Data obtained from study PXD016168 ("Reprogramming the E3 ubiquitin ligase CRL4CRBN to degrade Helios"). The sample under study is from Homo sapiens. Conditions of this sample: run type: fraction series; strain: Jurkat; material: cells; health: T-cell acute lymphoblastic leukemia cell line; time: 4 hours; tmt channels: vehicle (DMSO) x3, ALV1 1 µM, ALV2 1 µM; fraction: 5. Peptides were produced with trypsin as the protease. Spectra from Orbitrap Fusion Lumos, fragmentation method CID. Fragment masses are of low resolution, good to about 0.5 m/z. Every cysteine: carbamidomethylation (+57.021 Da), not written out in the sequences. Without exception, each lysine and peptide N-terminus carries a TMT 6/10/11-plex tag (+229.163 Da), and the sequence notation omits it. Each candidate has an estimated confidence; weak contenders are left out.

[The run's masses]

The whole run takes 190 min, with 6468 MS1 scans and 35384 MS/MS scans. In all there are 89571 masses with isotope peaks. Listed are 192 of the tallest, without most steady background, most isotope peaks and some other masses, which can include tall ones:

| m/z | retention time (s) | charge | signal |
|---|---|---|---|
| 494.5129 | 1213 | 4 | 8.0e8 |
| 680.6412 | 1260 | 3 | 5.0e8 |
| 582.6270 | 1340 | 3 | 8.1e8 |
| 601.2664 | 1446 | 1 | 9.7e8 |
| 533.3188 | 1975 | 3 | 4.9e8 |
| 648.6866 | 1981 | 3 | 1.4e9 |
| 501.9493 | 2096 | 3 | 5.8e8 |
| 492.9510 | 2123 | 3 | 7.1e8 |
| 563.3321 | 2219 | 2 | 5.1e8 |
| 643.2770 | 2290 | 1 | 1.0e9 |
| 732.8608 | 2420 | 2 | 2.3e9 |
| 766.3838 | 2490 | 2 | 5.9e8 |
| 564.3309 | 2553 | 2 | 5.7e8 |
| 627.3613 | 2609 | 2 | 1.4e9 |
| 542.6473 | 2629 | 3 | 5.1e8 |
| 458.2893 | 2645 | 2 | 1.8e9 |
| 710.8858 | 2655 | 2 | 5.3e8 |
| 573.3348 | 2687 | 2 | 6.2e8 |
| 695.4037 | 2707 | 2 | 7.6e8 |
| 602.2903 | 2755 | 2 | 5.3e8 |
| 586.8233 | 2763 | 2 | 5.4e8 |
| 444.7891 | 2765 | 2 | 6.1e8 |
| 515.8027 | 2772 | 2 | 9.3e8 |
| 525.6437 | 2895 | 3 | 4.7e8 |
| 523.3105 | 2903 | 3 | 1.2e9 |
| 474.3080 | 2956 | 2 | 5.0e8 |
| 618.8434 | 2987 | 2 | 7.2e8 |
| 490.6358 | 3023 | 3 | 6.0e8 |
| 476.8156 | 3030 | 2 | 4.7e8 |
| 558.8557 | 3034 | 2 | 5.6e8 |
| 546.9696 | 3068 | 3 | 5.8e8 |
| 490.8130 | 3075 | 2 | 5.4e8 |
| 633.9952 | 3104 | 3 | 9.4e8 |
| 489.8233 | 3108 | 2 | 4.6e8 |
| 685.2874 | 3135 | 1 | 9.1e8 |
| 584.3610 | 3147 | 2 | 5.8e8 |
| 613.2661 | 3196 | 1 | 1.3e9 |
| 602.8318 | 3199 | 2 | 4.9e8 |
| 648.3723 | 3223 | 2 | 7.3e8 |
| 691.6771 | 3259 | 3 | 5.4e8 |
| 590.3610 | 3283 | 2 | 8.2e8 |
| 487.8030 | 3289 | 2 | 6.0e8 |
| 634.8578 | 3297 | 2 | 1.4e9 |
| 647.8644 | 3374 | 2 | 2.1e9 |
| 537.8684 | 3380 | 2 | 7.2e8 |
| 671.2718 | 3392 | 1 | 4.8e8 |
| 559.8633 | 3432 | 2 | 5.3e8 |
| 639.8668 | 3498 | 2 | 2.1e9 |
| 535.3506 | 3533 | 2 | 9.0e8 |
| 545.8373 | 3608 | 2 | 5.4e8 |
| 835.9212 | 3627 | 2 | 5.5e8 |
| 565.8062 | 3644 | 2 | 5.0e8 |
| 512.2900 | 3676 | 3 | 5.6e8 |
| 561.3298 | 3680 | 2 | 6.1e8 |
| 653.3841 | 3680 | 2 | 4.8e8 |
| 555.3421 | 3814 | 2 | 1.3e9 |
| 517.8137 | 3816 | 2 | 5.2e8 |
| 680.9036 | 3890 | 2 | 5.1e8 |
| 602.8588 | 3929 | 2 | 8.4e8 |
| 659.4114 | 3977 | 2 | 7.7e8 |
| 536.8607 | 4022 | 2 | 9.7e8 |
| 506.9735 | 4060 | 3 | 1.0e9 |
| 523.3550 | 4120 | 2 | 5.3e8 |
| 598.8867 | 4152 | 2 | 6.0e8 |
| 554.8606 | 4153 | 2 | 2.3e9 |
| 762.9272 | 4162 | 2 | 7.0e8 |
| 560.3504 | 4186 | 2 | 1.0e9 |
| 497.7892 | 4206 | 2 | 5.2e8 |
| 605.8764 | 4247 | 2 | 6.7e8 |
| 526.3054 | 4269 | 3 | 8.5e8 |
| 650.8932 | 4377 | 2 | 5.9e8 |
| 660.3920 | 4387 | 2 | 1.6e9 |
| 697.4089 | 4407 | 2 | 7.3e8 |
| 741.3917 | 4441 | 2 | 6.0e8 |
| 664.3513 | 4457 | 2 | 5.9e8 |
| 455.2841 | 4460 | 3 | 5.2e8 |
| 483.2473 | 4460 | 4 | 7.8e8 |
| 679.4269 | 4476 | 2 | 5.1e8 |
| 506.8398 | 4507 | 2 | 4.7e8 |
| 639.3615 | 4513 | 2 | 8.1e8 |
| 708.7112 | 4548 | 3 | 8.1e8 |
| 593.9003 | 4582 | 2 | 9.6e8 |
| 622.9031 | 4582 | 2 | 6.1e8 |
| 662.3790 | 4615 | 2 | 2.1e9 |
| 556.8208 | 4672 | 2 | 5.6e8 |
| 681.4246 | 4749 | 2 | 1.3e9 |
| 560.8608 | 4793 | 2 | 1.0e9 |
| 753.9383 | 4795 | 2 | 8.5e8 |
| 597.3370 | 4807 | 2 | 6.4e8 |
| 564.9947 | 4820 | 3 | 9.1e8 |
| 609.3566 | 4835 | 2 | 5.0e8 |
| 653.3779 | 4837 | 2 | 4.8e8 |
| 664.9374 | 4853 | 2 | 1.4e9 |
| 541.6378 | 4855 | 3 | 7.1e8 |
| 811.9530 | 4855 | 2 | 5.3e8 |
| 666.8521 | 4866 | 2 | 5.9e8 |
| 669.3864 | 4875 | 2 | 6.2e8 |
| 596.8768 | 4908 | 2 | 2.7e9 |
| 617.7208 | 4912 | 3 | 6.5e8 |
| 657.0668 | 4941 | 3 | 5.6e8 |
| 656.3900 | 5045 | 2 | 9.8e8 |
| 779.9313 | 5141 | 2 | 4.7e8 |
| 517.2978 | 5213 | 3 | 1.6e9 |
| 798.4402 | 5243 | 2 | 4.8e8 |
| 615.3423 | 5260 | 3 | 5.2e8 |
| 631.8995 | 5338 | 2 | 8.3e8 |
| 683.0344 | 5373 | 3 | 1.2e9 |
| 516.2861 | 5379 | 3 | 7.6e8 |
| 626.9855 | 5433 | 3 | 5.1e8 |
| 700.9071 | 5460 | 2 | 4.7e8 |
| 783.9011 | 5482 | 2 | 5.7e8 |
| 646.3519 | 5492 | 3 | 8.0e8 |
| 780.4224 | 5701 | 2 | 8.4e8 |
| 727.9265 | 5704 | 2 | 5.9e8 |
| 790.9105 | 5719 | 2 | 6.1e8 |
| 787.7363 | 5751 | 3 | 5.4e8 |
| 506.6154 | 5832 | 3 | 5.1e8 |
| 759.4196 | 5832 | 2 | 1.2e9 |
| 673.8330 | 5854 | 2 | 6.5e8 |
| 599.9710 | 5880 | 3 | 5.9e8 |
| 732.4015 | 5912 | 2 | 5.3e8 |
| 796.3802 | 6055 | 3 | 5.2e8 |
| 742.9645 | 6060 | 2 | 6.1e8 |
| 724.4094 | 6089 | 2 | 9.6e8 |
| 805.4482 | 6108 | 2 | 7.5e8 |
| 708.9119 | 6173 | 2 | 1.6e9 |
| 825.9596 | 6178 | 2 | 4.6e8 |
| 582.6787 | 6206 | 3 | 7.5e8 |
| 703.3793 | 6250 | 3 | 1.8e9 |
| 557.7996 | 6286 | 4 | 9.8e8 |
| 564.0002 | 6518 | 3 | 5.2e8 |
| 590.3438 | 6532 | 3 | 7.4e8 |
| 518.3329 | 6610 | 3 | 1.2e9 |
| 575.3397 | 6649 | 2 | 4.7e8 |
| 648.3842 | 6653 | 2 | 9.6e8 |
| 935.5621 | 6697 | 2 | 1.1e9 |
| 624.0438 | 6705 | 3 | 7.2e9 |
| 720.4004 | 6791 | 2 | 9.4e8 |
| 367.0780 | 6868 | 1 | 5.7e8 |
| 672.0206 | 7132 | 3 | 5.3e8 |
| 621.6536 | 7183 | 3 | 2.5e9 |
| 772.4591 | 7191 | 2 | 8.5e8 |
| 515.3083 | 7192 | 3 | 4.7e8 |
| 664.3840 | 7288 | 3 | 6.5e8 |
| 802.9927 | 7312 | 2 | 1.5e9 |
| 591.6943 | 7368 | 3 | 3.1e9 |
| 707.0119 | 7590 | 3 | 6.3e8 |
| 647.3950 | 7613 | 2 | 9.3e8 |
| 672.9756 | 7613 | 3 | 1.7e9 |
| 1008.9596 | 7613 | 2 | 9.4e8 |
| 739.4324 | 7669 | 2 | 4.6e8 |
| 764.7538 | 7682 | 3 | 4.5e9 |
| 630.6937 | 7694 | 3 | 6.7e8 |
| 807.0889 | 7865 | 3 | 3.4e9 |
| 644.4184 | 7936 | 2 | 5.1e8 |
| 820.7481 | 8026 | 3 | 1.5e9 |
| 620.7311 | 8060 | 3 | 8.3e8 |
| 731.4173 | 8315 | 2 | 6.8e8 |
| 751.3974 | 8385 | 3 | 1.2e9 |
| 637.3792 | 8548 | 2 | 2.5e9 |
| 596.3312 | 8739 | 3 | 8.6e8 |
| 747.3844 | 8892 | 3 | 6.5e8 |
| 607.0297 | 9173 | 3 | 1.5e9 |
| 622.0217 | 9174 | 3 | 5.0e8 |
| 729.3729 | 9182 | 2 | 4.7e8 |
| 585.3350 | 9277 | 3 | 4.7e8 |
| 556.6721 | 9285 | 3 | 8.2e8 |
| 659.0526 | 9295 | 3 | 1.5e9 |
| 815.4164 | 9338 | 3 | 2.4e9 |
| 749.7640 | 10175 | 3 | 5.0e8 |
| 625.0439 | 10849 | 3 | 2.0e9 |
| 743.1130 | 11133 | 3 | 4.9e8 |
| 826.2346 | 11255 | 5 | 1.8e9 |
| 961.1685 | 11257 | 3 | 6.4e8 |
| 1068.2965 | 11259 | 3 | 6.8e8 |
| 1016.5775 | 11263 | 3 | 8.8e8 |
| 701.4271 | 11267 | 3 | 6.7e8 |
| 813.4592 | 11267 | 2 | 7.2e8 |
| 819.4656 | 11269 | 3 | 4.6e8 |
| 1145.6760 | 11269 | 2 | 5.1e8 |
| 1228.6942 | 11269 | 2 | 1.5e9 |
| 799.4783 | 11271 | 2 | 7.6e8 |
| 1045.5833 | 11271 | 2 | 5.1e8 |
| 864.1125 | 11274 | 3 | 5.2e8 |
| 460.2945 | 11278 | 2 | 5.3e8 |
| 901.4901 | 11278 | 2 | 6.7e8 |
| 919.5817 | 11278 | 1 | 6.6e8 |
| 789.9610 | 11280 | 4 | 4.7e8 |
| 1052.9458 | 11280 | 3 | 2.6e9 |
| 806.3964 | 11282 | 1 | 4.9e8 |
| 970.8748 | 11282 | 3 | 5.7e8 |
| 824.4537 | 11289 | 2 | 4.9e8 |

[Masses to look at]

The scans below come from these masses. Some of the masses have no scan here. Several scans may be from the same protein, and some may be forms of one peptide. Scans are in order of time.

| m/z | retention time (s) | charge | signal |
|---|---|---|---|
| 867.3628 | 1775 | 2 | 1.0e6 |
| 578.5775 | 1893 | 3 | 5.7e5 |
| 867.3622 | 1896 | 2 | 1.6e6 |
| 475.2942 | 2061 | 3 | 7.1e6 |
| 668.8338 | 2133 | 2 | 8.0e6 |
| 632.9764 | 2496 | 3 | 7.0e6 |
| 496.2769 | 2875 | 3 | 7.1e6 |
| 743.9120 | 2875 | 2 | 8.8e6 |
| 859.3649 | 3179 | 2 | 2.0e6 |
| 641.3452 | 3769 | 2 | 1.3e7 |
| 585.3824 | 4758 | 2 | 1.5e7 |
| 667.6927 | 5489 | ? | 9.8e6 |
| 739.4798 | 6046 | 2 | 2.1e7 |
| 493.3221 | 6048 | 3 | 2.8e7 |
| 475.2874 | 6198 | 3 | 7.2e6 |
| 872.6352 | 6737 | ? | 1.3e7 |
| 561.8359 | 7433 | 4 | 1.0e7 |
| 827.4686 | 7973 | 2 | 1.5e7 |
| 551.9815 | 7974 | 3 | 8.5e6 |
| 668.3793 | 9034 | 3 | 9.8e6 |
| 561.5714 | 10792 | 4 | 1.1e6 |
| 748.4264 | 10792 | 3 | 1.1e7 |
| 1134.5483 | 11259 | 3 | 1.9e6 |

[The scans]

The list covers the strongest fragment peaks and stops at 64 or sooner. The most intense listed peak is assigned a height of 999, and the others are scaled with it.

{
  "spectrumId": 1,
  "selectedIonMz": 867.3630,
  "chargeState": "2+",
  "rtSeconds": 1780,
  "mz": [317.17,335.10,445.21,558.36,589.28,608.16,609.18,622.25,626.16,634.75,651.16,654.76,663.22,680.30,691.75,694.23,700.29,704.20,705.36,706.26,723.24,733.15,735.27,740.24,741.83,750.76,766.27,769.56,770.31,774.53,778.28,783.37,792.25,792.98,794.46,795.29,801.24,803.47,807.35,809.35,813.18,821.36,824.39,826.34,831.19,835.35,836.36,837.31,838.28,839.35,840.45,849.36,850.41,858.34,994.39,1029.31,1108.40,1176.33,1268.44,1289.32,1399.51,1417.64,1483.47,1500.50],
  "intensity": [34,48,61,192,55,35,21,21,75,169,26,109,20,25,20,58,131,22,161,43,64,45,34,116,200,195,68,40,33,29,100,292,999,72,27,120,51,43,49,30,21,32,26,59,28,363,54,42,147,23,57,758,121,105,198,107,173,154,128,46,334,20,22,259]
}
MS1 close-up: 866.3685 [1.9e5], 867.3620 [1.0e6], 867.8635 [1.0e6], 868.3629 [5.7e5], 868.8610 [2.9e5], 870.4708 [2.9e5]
What it could be:
1) SGAIM(+15.99)CENCMTTN - almost certain
Source protein: Transcriptional repressor p66-alpha (GATAD2A, Q86YP4)
Ion assignments: 1399.51: b10; 1500.50: b11; 994.39: b7; 558.36: b4; 1108.40: b8; 705.36: b5; 1176.33: y9; 1268.44: b9; 740.24: y6; 1029.31: y8; 858.34: parent-18(2+); 626.16: y5; 723.24: y6-17; 445.21: b3; 335.10: y3; 1289.32: y10; 706.26: b5+i; 608.16: y5-18; 317.17: b1; 1483.47: b11-17

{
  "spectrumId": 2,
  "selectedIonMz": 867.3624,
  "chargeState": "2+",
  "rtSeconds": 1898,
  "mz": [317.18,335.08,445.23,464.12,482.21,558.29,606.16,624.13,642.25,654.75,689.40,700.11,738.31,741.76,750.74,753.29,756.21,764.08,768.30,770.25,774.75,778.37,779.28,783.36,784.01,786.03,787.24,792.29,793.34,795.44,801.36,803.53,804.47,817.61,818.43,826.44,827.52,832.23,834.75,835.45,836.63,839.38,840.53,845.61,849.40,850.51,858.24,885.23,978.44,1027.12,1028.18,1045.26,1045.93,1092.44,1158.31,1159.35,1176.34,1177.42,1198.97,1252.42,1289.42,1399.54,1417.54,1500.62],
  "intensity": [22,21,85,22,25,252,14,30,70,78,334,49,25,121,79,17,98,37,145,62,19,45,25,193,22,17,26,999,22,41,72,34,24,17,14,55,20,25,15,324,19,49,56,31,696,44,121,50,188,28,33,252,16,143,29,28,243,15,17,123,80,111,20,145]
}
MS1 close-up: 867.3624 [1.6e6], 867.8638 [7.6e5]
Same precursor as scan 1, but 2 min later. A modification may sit on another residue here, which would move the fragments between the two sites. Shared peaks include scan 1's b1, b3, b4, b10, b11, y3, y9 and y10.
What it could be:
1) SGAIMCENCM(+15.99)TTN - almost certain
Source protein: Transcriptional repressor p66-alpha (GATAD2A, Q86YP4)
Ion assignments: 849.40: b6; 689.40: b5; 558.29: b4; 1045.26: y8; 1176.34: y9; 978.44: b7; 1500.62: b11; 1092.44: b8; 1252.42: b9; 858.24: parent-18(2+); 1399.54: b10; 756.21: y6; 445.23: b3; 1289.42: y10; 642.25: y5; 885.23: y7; 850.51: b6+i; 1028.18: y8-17; 624.13: y5-18; 1158.31: y9-18; 482.21: y4; 738.31: y6-18; 464.12: y4-18; 317.18: b1; 335.08: y3; 1417.54: y12; 1177.42: y9+i

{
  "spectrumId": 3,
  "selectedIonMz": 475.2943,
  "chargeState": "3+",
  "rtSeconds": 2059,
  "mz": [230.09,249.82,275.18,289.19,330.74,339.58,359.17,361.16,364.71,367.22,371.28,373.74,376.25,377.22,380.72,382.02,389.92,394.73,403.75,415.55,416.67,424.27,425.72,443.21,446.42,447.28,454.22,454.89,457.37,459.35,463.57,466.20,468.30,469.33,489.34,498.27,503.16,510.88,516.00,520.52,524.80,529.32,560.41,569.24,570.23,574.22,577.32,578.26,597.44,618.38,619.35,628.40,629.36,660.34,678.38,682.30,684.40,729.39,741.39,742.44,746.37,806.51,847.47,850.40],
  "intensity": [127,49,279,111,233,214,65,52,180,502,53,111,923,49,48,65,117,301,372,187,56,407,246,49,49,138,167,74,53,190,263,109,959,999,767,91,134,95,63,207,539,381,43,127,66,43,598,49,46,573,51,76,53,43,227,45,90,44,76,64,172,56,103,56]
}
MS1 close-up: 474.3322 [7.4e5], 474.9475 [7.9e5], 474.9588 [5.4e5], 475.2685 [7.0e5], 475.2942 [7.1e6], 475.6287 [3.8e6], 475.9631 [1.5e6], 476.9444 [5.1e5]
What it could be:
1) HPLTQELK - almost certain
Source protein: Small ribosomal subunit protein bS6m (MRPS6, P82932)
Ion assignments: 469.33: parent-18(3+); 468.30: b6(2+); 376.25: y1; 489.34: y2; 577.32: b3; 618.38: y3; 524.80: b7(2+); 367.22: b1; 424.27: y5(2+); 529.32: y7(2+); 403.75: b5(2+); 394.73: b5-18(2+); 330.74: b4-18(2+); 678.38: b4; 339.58: b4(2+); 459.35: b6-18(2+); 364.71: y4-18(2+); 746.37: y4; 289.19: b3(2+); 373.74: y4(2+); 847.47: y5; 806.51: b5; 619.35: y3+i; 578.26: b3+i; 377.22: y1+i; 729.39: y4-17; 660.34: b4-18

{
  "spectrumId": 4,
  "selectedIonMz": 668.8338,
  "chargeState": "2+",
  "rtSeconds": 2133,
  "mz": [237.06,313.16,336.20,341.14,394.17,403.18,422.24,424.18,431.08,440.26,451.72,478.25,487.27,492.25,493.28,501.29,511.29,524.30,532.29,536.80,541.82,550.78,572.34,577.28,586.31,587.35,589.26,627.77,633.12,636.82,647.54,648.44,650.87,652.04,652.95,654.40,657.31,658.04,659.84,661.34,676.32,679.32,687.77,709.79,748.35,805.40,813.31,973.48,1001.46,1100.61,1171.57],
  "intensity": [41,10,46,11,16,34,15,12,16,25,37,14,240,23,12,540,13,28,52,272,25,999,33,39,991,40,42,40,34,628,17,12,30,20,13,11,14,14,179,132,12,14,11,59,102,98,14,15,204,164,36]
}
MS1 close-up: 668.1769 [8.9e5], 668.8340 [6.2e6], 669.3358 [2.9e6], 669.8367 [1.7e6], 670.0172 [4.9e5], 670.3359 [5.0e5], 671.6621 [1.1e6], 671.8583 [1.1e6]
What it could be:
1) YMHSGPVVAM(+15.99) - almost certain
Source protein: a variant or close relative of Nucleoside diphosphate kinase B (NME2, P22392)
Ion assignments: 550.78: b8(2+); 586.31: b9(2+); 501.29: b7(2+); 1001.46: b7; 659.84: parent-18(2+); 1100.61: b8; 661.34: b3; 748.35: b4; 805.40: b5; 532.29: y5; 336.20: y3; 589.26: y6; 237.06: y2; 451.72: b6(2+); 1171.57: b9; 403.18: b5(2+); 524.30: b2

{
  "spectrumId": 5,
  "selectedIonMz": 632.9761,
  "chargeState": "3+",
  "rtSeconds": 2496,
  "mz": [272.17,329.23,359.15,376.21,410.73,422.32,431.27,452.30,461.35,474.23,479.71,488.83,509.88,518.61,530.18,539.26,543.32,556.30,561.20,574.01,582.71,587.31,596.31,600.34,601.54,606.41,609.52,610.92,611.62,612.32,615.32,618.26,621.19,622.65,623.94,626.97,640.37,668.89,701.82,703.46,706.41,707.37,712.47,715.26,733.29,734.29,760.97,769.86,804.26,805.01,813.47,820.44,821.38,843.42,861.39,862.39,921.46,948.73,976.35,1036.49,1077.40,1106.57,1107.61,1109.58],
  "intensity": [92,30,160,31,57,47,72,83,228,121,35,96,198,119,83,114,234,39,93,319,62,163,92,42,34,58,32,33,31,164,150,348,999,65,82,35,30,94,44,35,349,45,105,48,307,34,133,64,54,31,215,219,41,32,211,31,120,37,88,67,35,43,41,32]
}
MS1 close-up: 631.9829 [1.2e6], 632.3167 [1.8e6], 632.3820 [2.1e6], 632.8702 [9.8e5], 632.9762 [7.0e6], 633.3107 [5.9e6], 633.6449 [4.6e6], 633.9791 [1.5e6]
What it could be:
1) VTLYNTDQDGSDSPR - almost certain
Source protein: Forkhead box protein J3 (FOXJ3, Q9UPW0)
Ion assignments: 706.41: b4; 618.26: y6; 574.01: b8-18(2+); 733.29: y7; 543.32: b3; 461.35: b6(2+); 820.44: b5; 813.47: b13(2+); 861.39: y8; 509.88: b7-18(2+); 587.31: y11-18(2+); 359.15: y3; 760.97: b12-18(2+); 474.23: y4; 921.46: b6; 518.61: b7(2+); 539.26: y10(2+); 712.47: b11(2+); 488.83: y9(2+); 668.89: b10(2+) or y12-18(2+); 561.20: y5; 272.17: y2; 596.31: y11(2+); 976.35: y9; 530.18: y10-18(2+); 431.27: y8(2+); 1036.49: b7; 769.86: b12(2+); 715.26: y7-18; 707.37: b4+i; 600.34: y6-18; 821.38: b5+i; 1077.40: y10; 479.71: y9-18(2+); 703.46: b11-18(2+); 862.39: y8+i; 640.37: b9(2+); 329.23: b1

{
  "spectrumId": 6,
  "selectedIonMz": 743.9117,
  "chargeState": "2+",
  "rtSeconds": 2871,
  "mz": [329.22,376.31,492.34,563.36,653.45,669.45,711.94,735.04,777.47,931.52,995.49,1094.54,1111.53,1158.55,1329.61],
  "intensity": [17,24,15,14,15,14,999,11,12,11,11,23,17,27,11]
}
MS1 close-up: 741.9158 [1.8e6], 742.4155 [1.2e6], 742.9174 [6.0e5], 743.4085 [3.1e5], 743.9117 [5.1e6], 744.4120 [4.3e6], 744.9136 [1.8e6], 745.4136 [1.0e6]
What it could be:
1) VYAM(+15.99)CQIK - highly likely
Source protein: Protein transport protein Sec24B (SEC24B, O95487)
Ion assignments: 1158.55: y7; 376.31: y1; 1094.54: b7-17; 1111.53: b7; 329.22: b1; 492.34: b2; 563.36: b3

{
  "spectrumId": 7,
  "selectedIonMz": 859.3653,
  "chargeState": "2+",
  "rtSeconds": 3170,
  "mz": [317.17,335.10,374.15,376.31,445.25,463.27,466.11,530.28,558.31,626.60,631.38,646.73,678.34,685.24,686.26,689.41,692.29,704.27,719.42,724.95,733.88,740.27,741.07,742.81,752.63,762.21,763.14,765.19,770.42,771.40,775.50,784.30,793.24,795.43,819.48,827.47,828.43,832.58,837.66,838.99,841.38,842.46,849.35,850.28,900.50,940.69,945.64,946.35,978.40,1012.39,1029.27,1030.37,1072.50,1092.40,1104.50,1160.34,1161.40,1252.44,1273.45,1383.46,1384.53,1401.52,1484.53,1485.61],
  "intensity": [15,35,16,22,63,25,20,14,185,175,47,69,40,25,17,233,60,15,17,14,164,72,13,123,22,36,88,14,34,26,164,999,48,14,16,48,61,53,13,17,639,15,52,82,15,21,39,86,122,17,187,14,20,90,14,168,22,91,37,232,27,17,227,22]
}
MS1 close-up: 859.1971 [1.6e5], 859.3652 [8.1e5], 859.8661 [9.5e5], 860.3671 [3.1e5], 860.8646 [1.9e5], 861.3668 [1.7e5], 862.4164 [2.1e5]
Compared with scan 2, this peptide measures about 15.99 Da lighter. Recurring here: scan 2's b3, b4, b5, b6, b7, b8, b9 and y3. Moved by the same mass: that scan's b11 to 1484.53, y4 to 466.11, y6 to 740.27, y8 to 1029.27, y9 to 1160.34.
What it could be:
1) SGAIMCENCMTTN - almost certain
Source protein: Transcriptional repressor p66-alpha (GATAD2A, Q86YP4)
Ion assignments: 689.41: b5; 1383.46: b10 or y12-18; 1484.53: b11; 1029.27: y8; 558.31: b4; 1160.34: y9; 978.40: b7; 1252.44: b9; 1092.40: b8; 850.28: parent-18(2+); 740.27: y6; 445.25: b3; 849.35: b6; 1273.45: y10; 335.10: y3; 1161.40: y9+i; 1485.61: b11+i; 466.11: y4; 374.15: b2; 1030.37: y8+i; 741.07: y6+i

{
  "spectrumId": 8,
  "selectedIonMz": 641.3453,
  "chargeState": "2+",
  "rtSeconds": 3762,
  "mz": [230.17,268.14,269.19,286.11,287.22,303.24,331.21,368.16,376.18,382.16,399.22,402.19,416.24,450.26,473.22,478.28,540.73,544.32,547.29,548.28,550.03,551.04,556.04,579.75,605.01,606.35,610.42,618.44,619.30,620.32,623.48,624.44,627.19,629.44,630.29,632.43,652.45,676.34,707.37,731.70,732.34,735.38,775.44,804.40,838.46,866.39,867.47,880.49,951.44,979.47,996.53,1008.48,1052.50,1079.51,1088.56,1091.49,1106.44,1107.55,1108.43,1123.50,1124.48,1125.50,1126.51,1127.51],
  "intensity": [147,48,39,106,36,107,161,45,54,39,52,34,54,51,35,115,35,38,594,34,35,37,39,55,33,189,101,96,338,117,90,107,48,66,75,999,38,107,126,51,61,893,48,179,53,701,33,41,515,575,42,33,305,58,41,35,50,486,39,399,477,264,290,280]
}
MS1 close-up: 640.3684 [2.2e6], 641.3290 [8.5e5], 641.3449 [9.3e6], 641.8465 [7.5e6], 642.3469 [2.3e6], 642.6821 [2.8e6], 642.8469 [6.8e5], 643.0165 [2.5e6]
What it could be:
1) TFQEMIQR - almost certain
Source protein: Anaphase-promoting complex subunit 2 (ANAPC2, Q9UJX6)
Ion assignments: 632.43: parent-18(2+); 735.38: b4; 866.39: b5; 547.29: y4; 979.47: b6; 951.44: y7; 1107.55: b7; 606.35: b3; 804.40: y6; 331.21: b1; 707.37: a4; 478.28: b2; 303.24: a1 or y2; 676.34: y5; 286.11: y2-17; 416.24: y3; 838.46: a5; 399.22: y3-17; 450.26: a2; 1108.43: b7+i; 548.28: y4+i; 867.47: b5+i

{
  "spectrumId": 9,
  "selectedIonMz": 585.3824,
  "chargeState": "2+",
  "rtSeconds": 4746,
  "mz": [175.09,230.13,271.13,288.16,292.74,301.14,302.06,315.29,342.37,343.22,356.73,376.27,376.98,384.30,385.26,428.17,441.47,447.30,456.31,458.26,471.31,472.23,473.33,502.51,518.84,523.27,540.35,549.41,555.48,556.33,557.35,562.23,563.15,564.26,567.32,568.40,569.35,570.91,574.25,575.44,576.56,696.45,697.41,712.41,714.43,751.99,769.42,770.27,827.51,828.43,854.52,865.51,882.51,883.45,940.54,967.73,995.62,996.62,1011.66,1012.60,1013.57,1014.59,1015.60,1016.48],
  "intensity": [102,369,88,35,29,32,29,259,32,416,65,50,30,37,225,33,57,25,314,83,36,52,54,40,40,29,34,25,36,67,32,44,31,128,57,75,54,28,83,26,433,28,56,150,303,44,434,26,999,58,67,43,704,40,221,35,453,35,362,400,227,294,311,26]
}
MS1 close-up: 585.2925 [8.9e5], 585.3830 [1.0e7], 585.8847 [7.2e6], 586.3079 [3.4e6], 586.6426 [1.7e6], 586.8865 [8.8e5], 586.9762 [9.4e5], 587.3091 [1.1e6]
What it could be:
1) IIQQGLIR - almost certain
Source protein: Transcriptional repressor p66-alpha (GATAD2A, Q86YP4)
Ion assignments: 827.51: y7; 882.51: b6; 995.62: b7; 769.42: b5; 576.56: parent-18(2+); 343.22: b1; 230.13: y4(2+); 456.31: b2; 714.43: y6; 315.29: a1; 712.41: b4; 175.09: y1; 271.13: y2-17; 458.26: y4; 556.33: a3; 854.52: a6; 828.43: y7+i; 567.32: b3-17; 697.41: y6-17; 865.51: b6-17; 883.45: b6+i; 384.30: y3-17; 288.16: y2; 996.62: b7+i; 770.27: b5+i

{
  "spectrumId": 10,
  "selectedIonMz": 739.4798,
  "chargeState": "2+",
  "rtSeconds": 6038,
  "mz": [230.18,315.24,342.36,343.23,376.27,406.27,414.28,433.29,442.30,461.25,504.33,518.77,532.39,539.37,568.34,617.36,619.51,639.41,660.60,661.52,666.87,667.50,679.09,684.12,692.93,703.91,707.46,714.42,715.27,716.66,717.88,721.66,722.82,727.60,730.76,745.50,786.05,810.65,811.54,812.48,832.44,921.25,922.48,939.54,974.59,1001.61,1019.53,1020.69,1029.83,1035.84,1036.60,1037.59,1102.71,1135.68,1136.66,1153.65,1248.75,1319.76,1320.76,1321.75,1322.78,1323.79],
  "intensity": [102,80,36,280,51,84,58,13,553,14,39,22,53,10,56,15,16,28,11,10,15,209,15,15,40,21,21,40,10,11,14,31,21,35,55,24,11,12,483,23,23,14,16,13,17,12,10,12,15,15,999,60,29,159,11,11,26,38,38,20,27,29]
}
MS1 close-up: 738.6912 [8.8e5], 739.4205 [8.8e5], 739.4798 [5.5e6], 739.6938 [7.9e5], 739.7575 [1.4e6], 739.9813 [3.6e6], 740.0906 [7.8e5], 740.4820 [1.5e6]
What it could be:
1) IVPQPPLQK - almost certain
Source protein: Protein transport protein Sec24B (SEC24B, O95487)
Ion assignments: 1036.60: y7; 442.30: b2; 811.54: y5; 343.23: b1; 667.50: b4; 1135.68: y8; 406.27: y5(2+); 315.24: a1; 1037.59: y7+i; 414.28: a2; 568.34: y8(2+); 376.27: y1; 714.42: y4; 504.33: y2; 1102.71: b8; 639.41: a4; 812.48: y5+i; 518.77: y7(2+); 974.59: b7; 617.36: y3; 1136.66: y8+i; 715.27: y4+i

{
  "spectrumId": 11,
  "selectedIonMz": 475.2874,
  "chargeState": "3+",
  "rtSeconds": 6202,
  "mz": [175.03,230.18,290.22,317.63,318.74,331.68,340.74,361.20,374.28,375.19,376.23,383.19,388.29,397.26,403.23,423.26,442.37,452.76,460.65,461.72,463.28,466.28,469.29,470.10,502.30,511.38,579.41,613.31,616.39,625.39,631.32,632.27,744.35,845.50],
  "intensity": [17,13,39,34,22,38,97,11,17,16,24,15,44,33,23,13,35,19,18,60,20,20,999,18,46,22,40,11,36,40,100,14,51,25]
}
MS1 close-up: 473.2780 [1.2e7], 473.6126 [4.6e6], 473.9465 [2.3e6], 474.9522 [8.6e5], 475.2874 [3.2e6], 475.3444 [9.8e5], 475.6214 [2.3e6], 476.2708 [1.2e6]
What it could be:
1) VLHTLEVLDR - almost certain
Source protein: Mediator of RNA polymerase II transcription subunit 12-like protein (MED12L, Q86YW9)
Ion assignments: 469.29: parent-18(3+); 631.32: y5; 340.74: b4(2+); 461.72: b6(2+); 744.35: y6; 502.30: y4; 388.29: b5-18(2+); 625.39: b9(2+); 579.41: b3; 616.39: b9-18(2+); 442.37: b2; 397.26: b5(2+); 845.50: y7; 403.23: y3; 511.38: b7(2+); 632.27: y5+i

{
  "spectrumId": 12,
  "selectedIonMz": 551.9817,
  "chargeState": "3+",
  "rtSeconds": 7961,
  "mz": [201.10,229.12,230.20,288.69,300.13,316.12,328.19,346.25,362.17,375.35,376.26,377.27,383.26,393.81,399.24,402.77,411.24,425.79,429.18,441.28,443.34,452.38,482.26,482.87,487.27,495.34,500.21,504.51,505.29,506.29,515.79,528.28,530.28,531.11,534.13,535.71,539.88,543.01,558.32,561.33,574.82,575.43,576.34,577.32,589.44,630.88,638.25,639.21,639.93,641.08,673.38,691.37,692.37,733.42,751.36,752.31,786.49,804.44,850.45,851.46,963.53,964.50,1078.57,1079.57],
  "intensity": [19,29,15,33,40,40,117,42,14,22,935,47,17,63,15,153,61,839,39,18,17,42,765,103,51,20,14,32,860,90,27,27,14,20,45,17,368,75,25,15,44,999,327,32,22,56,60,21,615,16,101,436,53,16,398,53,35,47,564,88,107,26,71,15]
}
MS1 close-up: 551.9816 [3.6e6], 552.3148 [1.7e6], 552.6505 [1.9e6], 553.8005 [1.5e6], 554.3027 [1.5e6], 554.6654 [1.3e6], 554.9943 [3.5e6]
What it could be:
1) CTFIVLDAEK - almost certain
Source protein: Alpha/beta-tubulin-N-acetyltransferase 9 (NAT9, Q9BTE0)
Ion assignments: 575.43: b8(2+); 376.26: y1; 505.29: y2; 425.79: b5(2+); 482.26: b6(2+); 639.93: b9(2+); 850.45: b5; 691.37: y4; 751.36: b4; 539.88: b7(2+); 576.34: y3; 402.77: y5(2+); 963.53: b6; 673.38: y4-18; 506.29: y2+i; 851.46: b5+i; 1078.57: b7; 393.81: y5-18(2+); 638.25: b3; 630.88: b9-18(2+); 692.37: y4+i; 752.31: b4+i; 487.27: y2-18; 804.44: y5; 377.27: y1+i; 452.38: y6(2+); 346.25: y4(2+); 288.69: y3(2+); 577.32: y3+i; 964.50: b6+i; 558.32: y3-18; 639.21: b3+i; 1079.57: b7+i

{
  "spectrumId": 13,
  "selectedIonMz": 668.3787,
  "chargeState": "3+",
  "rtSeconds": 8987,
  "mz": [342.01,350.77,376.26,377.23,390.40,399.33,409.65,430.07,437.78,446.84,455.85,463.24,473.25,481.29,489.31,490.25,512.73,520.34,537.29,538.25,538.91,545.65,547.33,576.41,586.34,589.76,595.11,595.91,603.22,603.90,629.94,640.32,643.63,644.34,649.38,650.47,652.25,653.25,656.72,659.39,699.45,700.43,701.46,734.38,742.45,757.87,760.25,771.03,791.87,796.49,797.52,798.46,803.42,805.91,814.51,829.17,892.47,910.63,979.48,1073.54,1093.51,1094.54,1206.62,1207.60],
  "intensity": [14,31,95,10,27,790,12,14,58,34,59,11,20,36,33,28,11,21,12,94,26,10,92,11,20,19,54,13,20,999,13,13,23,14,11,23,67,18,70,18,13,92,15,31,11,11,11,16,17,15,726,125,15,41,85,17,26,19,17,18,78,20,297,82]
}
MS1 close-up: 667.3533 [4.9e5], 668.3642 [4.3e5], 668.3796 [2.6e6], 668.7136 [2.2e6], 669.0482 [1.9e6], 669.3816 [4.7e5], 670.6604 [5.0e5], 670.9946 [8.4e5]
What it could be:
1) FDELSASNLPPNLK - almost certain
Source protein: Large ribosomal subunit protein mL50 (MRPL50, Q8N5N7)
Ion assignments: 603.90: b9(2+); 399.33: y5(2+); 797.52: y5; 1206.62: b9; 798.46: y5+i; 376.26: y1; 538.25: b8-18(2+); 700.43: y4; 547.33: b8(2+) or y8-18(2+); 1207.60: b9+i; 1093.51: b8; 652.25: b10(2+); 455.85: y6(2+); 481.29: b7-18(2+); 489.31: y2; 350.77: y4(2+); 734.38: b4; 892.47: b6; 1094.54: b8+i; 701.46: y4+i

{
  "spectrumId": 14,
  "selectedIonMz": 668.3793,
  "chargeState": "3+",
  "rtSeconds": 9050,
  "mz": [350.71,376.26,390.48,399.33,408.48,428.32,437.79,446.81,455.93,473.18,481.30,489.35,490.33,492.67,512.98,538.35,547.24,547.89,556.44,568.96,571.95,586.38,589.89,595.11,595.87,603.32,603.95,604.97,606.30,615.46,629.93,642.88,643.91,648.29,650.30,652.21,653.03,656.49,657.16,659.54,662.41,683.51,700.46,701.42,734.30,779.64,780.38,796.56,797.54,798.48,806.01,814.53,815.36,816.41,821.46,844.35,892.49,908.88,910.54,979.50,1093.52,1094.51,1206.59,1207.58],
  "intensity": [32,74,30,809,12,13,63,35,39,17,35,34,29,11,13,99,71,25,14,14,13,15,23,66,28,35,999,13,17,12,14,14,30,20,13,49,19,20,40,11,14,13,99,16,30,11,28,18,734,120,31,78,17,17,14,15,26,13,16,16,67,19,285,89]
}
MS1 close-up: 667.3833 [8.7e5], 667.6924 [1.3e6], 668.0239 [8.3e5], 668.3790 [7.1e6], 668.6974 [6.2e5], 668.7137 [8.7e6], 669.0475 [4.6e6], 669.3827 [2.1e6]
The same precursor as scan 13. Recurring here: scan 13's b9(2+), y1, y2, y4, y4(2+), y5, y5(2+) and y6(2+).
What it could be:
1) FDELSASNLPPNLK - almost certain
Source protein: Large ribosomal subunit protein mL50 (MRPL50, Q8N5N7)
Ion assignments: 603.95: b9(2+); 399.33: y5(2+); 797.54: y5; 1206.59: b9; 798.48: y5+i; 538.35: b8-18(2+); 700.46: y4; 1207.58: b9+i; 376.26: y1; 1093.52: b8; 455.93: y6(2+); 481.30: b7-18(2+); 489.35: y2; 350.71: y4(2+); 734.30: b4; 780.38: y5-17; 892.49: b6; 1094.51: b8+i; 701.42: y4+i; 979.50: b7

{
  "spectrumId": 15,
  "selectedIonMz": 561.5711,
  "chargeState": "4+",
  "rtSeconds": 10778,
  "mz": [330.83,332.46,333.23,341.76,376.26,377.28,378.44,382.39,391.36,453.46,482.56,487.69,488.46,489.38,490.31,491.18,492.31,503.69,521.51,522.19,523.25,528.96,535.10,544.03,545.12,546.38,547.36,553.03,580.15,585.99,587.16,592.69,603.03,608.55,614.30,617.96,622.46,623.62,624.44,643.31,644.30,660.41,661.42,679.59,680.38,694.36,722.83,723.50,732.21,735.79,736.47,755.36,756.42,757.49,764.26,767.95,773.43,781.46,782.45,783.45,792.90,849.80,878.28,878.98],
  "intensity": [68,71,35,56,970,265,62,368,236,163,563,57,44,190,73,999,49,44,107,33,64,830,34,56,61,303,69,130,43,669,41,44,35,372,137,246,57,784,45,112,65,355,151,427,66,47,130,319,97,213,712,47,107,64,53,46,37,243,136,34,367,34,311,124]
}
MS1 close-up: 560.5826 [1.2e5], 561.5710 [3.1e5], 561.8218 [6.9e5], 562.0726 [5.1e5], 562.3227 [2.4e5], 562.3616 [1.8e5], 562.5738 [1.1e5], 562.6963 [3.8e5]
What it could be:
1) HEVSVPYAMNLLNGIK - almost certain
Source protein: RNA-binding protein 7 (RBM7, Q9Y580)
Ion assignments: 376.26: y1; 679.59: b10(2+); 792.90: b12(2+); 660.41: y4; 878.28: b14(2+); 546.38: y3; 377.28: y1+i; 781.46: b5 or y12(2+); 391.36: b5(2+); 735.79: b11(2+); 489.38: y2; 661.42: y4+i; 643.31: y4-17; 756.42: y5-17; 521.51: b7(2+); 732.21: y11(2+); 490.31: y2+i; 547.36: y3+i; 757.49: y5-17+i; 622.46: b9(2+); 773.43: y5

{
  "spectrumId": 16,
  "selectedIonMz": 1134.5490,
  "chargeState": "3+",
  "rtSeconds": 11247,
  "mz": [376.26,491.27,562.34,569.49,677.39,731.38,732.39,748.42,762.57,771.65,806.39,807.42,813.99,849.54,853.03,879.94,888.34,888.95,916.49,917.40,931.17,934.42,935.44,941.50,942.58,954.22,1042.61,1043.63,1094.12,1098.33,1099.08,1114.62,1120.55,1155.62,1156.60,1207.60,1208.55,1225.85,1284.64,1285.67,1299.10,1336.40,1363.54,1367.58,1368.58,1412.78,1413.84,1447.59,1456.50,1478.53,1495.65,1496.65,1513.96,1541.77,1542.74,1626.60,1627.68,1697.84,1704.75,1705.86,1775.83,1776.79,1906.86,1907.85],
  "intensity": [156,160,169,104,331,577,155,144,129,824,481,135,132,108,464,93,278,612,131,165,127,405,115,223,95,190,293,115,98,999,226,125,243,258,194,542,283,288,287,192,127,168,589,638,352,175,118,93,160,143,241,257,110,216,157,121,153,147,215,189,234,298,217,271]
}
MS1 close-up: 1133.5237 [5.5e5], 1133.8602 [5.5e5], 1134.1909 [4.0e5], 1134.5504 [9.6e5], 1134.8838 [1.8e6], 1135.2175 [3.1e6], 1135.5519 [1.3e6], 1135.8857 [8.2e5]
What it could be:
1) LTASEPLTLEQEYAMQCSWQEDADK - almost certain
Source protein: Alpha/beta-tubulin-N-acetyltransferase 9 (NAT9, Q9BTE0)
Ion assignments: 1098.33: b17(2+); 771.65: b12(2+); 1367.58: y9; 888.95: b14(2+); 1363.54: b21(2+); 731.38: b5; 1207.60: y8; 806.39: y5; 853.03: b13(2+); 934.42: y6; 1368.58: y9+i; 677.39: y4; 1776.79: b14+i; 1042.61: b8; 1284.64: b10; 1208.55: y8+i; 1907.85: b15+i; 1155.62: b9; 1496.65: y10+i; 1120.55: y7; 1495.65: y10; 1775.83: b14; 941.50: b7; 1906.86: b15; 1541.77: b12; 1704.75: b13; 1156.60: b9+i; 1285.67: b10+i; 954.22: b15(2+); 1705.86: b13+i; 1412.78: b11; 562.34: y3; 1336.40: y20(2+); 917.40: y6-17; 1456.50: b23(2+); 491.27: y2; 1542.74: b12+i; 376.26: y1; 732.39: b5+i; 1697.84: y12; 748.42: y10(2+); 1478.53: y10-17; 807.42: y5+i; 813.99: y11(2+); 916.49: y6-18; 762.57: b12-18(2+); 931.17: y13(2+); 1299.10: b20(2+); 1626.60: y11; 1413.84: b11+i; 1043.63: b8+i; 935.44: y6+i; 1513.96: b24(2+); 849.54: y12(2+); 942.58: b7+i

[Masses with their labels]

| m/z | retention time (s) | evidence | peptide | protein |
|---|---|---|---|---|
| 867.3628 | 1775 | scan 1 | SGAIM(+15.99)CENCMTTN | GATAD2A |
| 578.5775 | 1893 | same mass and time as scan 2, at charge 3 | SGAIMCENCM(+15.99)TTN | GATAD2A |
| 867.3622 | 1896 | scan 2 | SGAIMCENCM(+15.99)TTN | GATAD2A |
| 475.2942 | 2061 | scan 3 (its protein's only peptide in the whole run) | HPLTQELK | MRPS6 (rests on one peptide) |
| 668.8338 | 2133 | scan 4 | YMHSGPVVAM(+15.99) | a variant or close relative of NME2 |
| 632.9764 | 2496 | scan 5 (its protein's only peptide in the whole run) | VTLYNTDQDGSDSPR | FOXJ3 (rests on one peptide) |
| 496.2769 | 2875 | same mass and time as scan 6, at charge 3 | VYAM(+15.99)CQIK | SEC24B |
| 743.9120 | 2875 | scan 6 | VYAM(+15.99)CQIK | SEC24B |
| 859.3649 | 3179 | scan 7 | SGAIMCENCMTTN | GATAD2A |
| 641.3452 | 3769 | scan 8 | TFQEMIQR | ANAPC2 |
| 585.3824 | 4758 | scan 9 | IIQQGLIR | GATAD2A |
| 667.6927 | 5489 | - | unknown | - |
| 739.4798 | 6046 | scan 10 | IVPQPPLQK | SEC24B |
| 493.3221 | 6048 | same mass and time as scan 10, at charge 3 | IVPQPPLQK | SEC24B |
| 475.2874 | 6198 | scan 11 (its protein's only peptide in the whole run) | VLHTLEVLDR | MED12L (rests on one peptide) |
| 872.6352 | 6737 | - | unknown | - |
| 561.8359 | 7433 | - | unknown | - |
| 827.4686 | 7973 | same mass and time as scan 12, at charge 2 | CTFIVLDAEK | NAT9 |
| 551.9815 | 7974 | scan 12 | CTFIVLDAEK | NAT9 |
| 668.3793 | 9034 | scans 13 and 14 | FDELSASNLPPNLK | MRPL50 |
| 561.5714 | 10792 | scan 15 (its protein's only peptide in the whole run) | HEVSVPYAMNLLNGIK | RBM7 (rests on one peptide) |
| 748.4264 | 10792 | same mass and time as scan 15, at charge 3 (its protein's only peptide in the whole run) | HEVSVPYAMNLLNGIK | RBM7 (rests on one peptide) |
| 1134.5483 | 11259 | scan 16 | LTASEPLTLEQEYAMQCSWQEDADK | NAT9 |

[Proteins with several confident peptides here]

- Scans 1, 2, 7 and 9: 2 peptides of Transcriptional repressor p66-alpha (GATAD2A, Q86YP4). These scans cover residues 286-293 and 433-445 of its 633 residues.
- Scans 6 and 10: 2 peptides of Protein transport protein Sec24B (SEC24B, O95487). These scans cover residues 1099-1106 and 1139-1147 of its 1268 residues.
- Scans 12 and 16: 2 peptides of Alpha/beta-tubulin-N-acetyltransferase 9 (NAT9, Q9BTE0). These scans cover residues 40-74 of its 207 residues.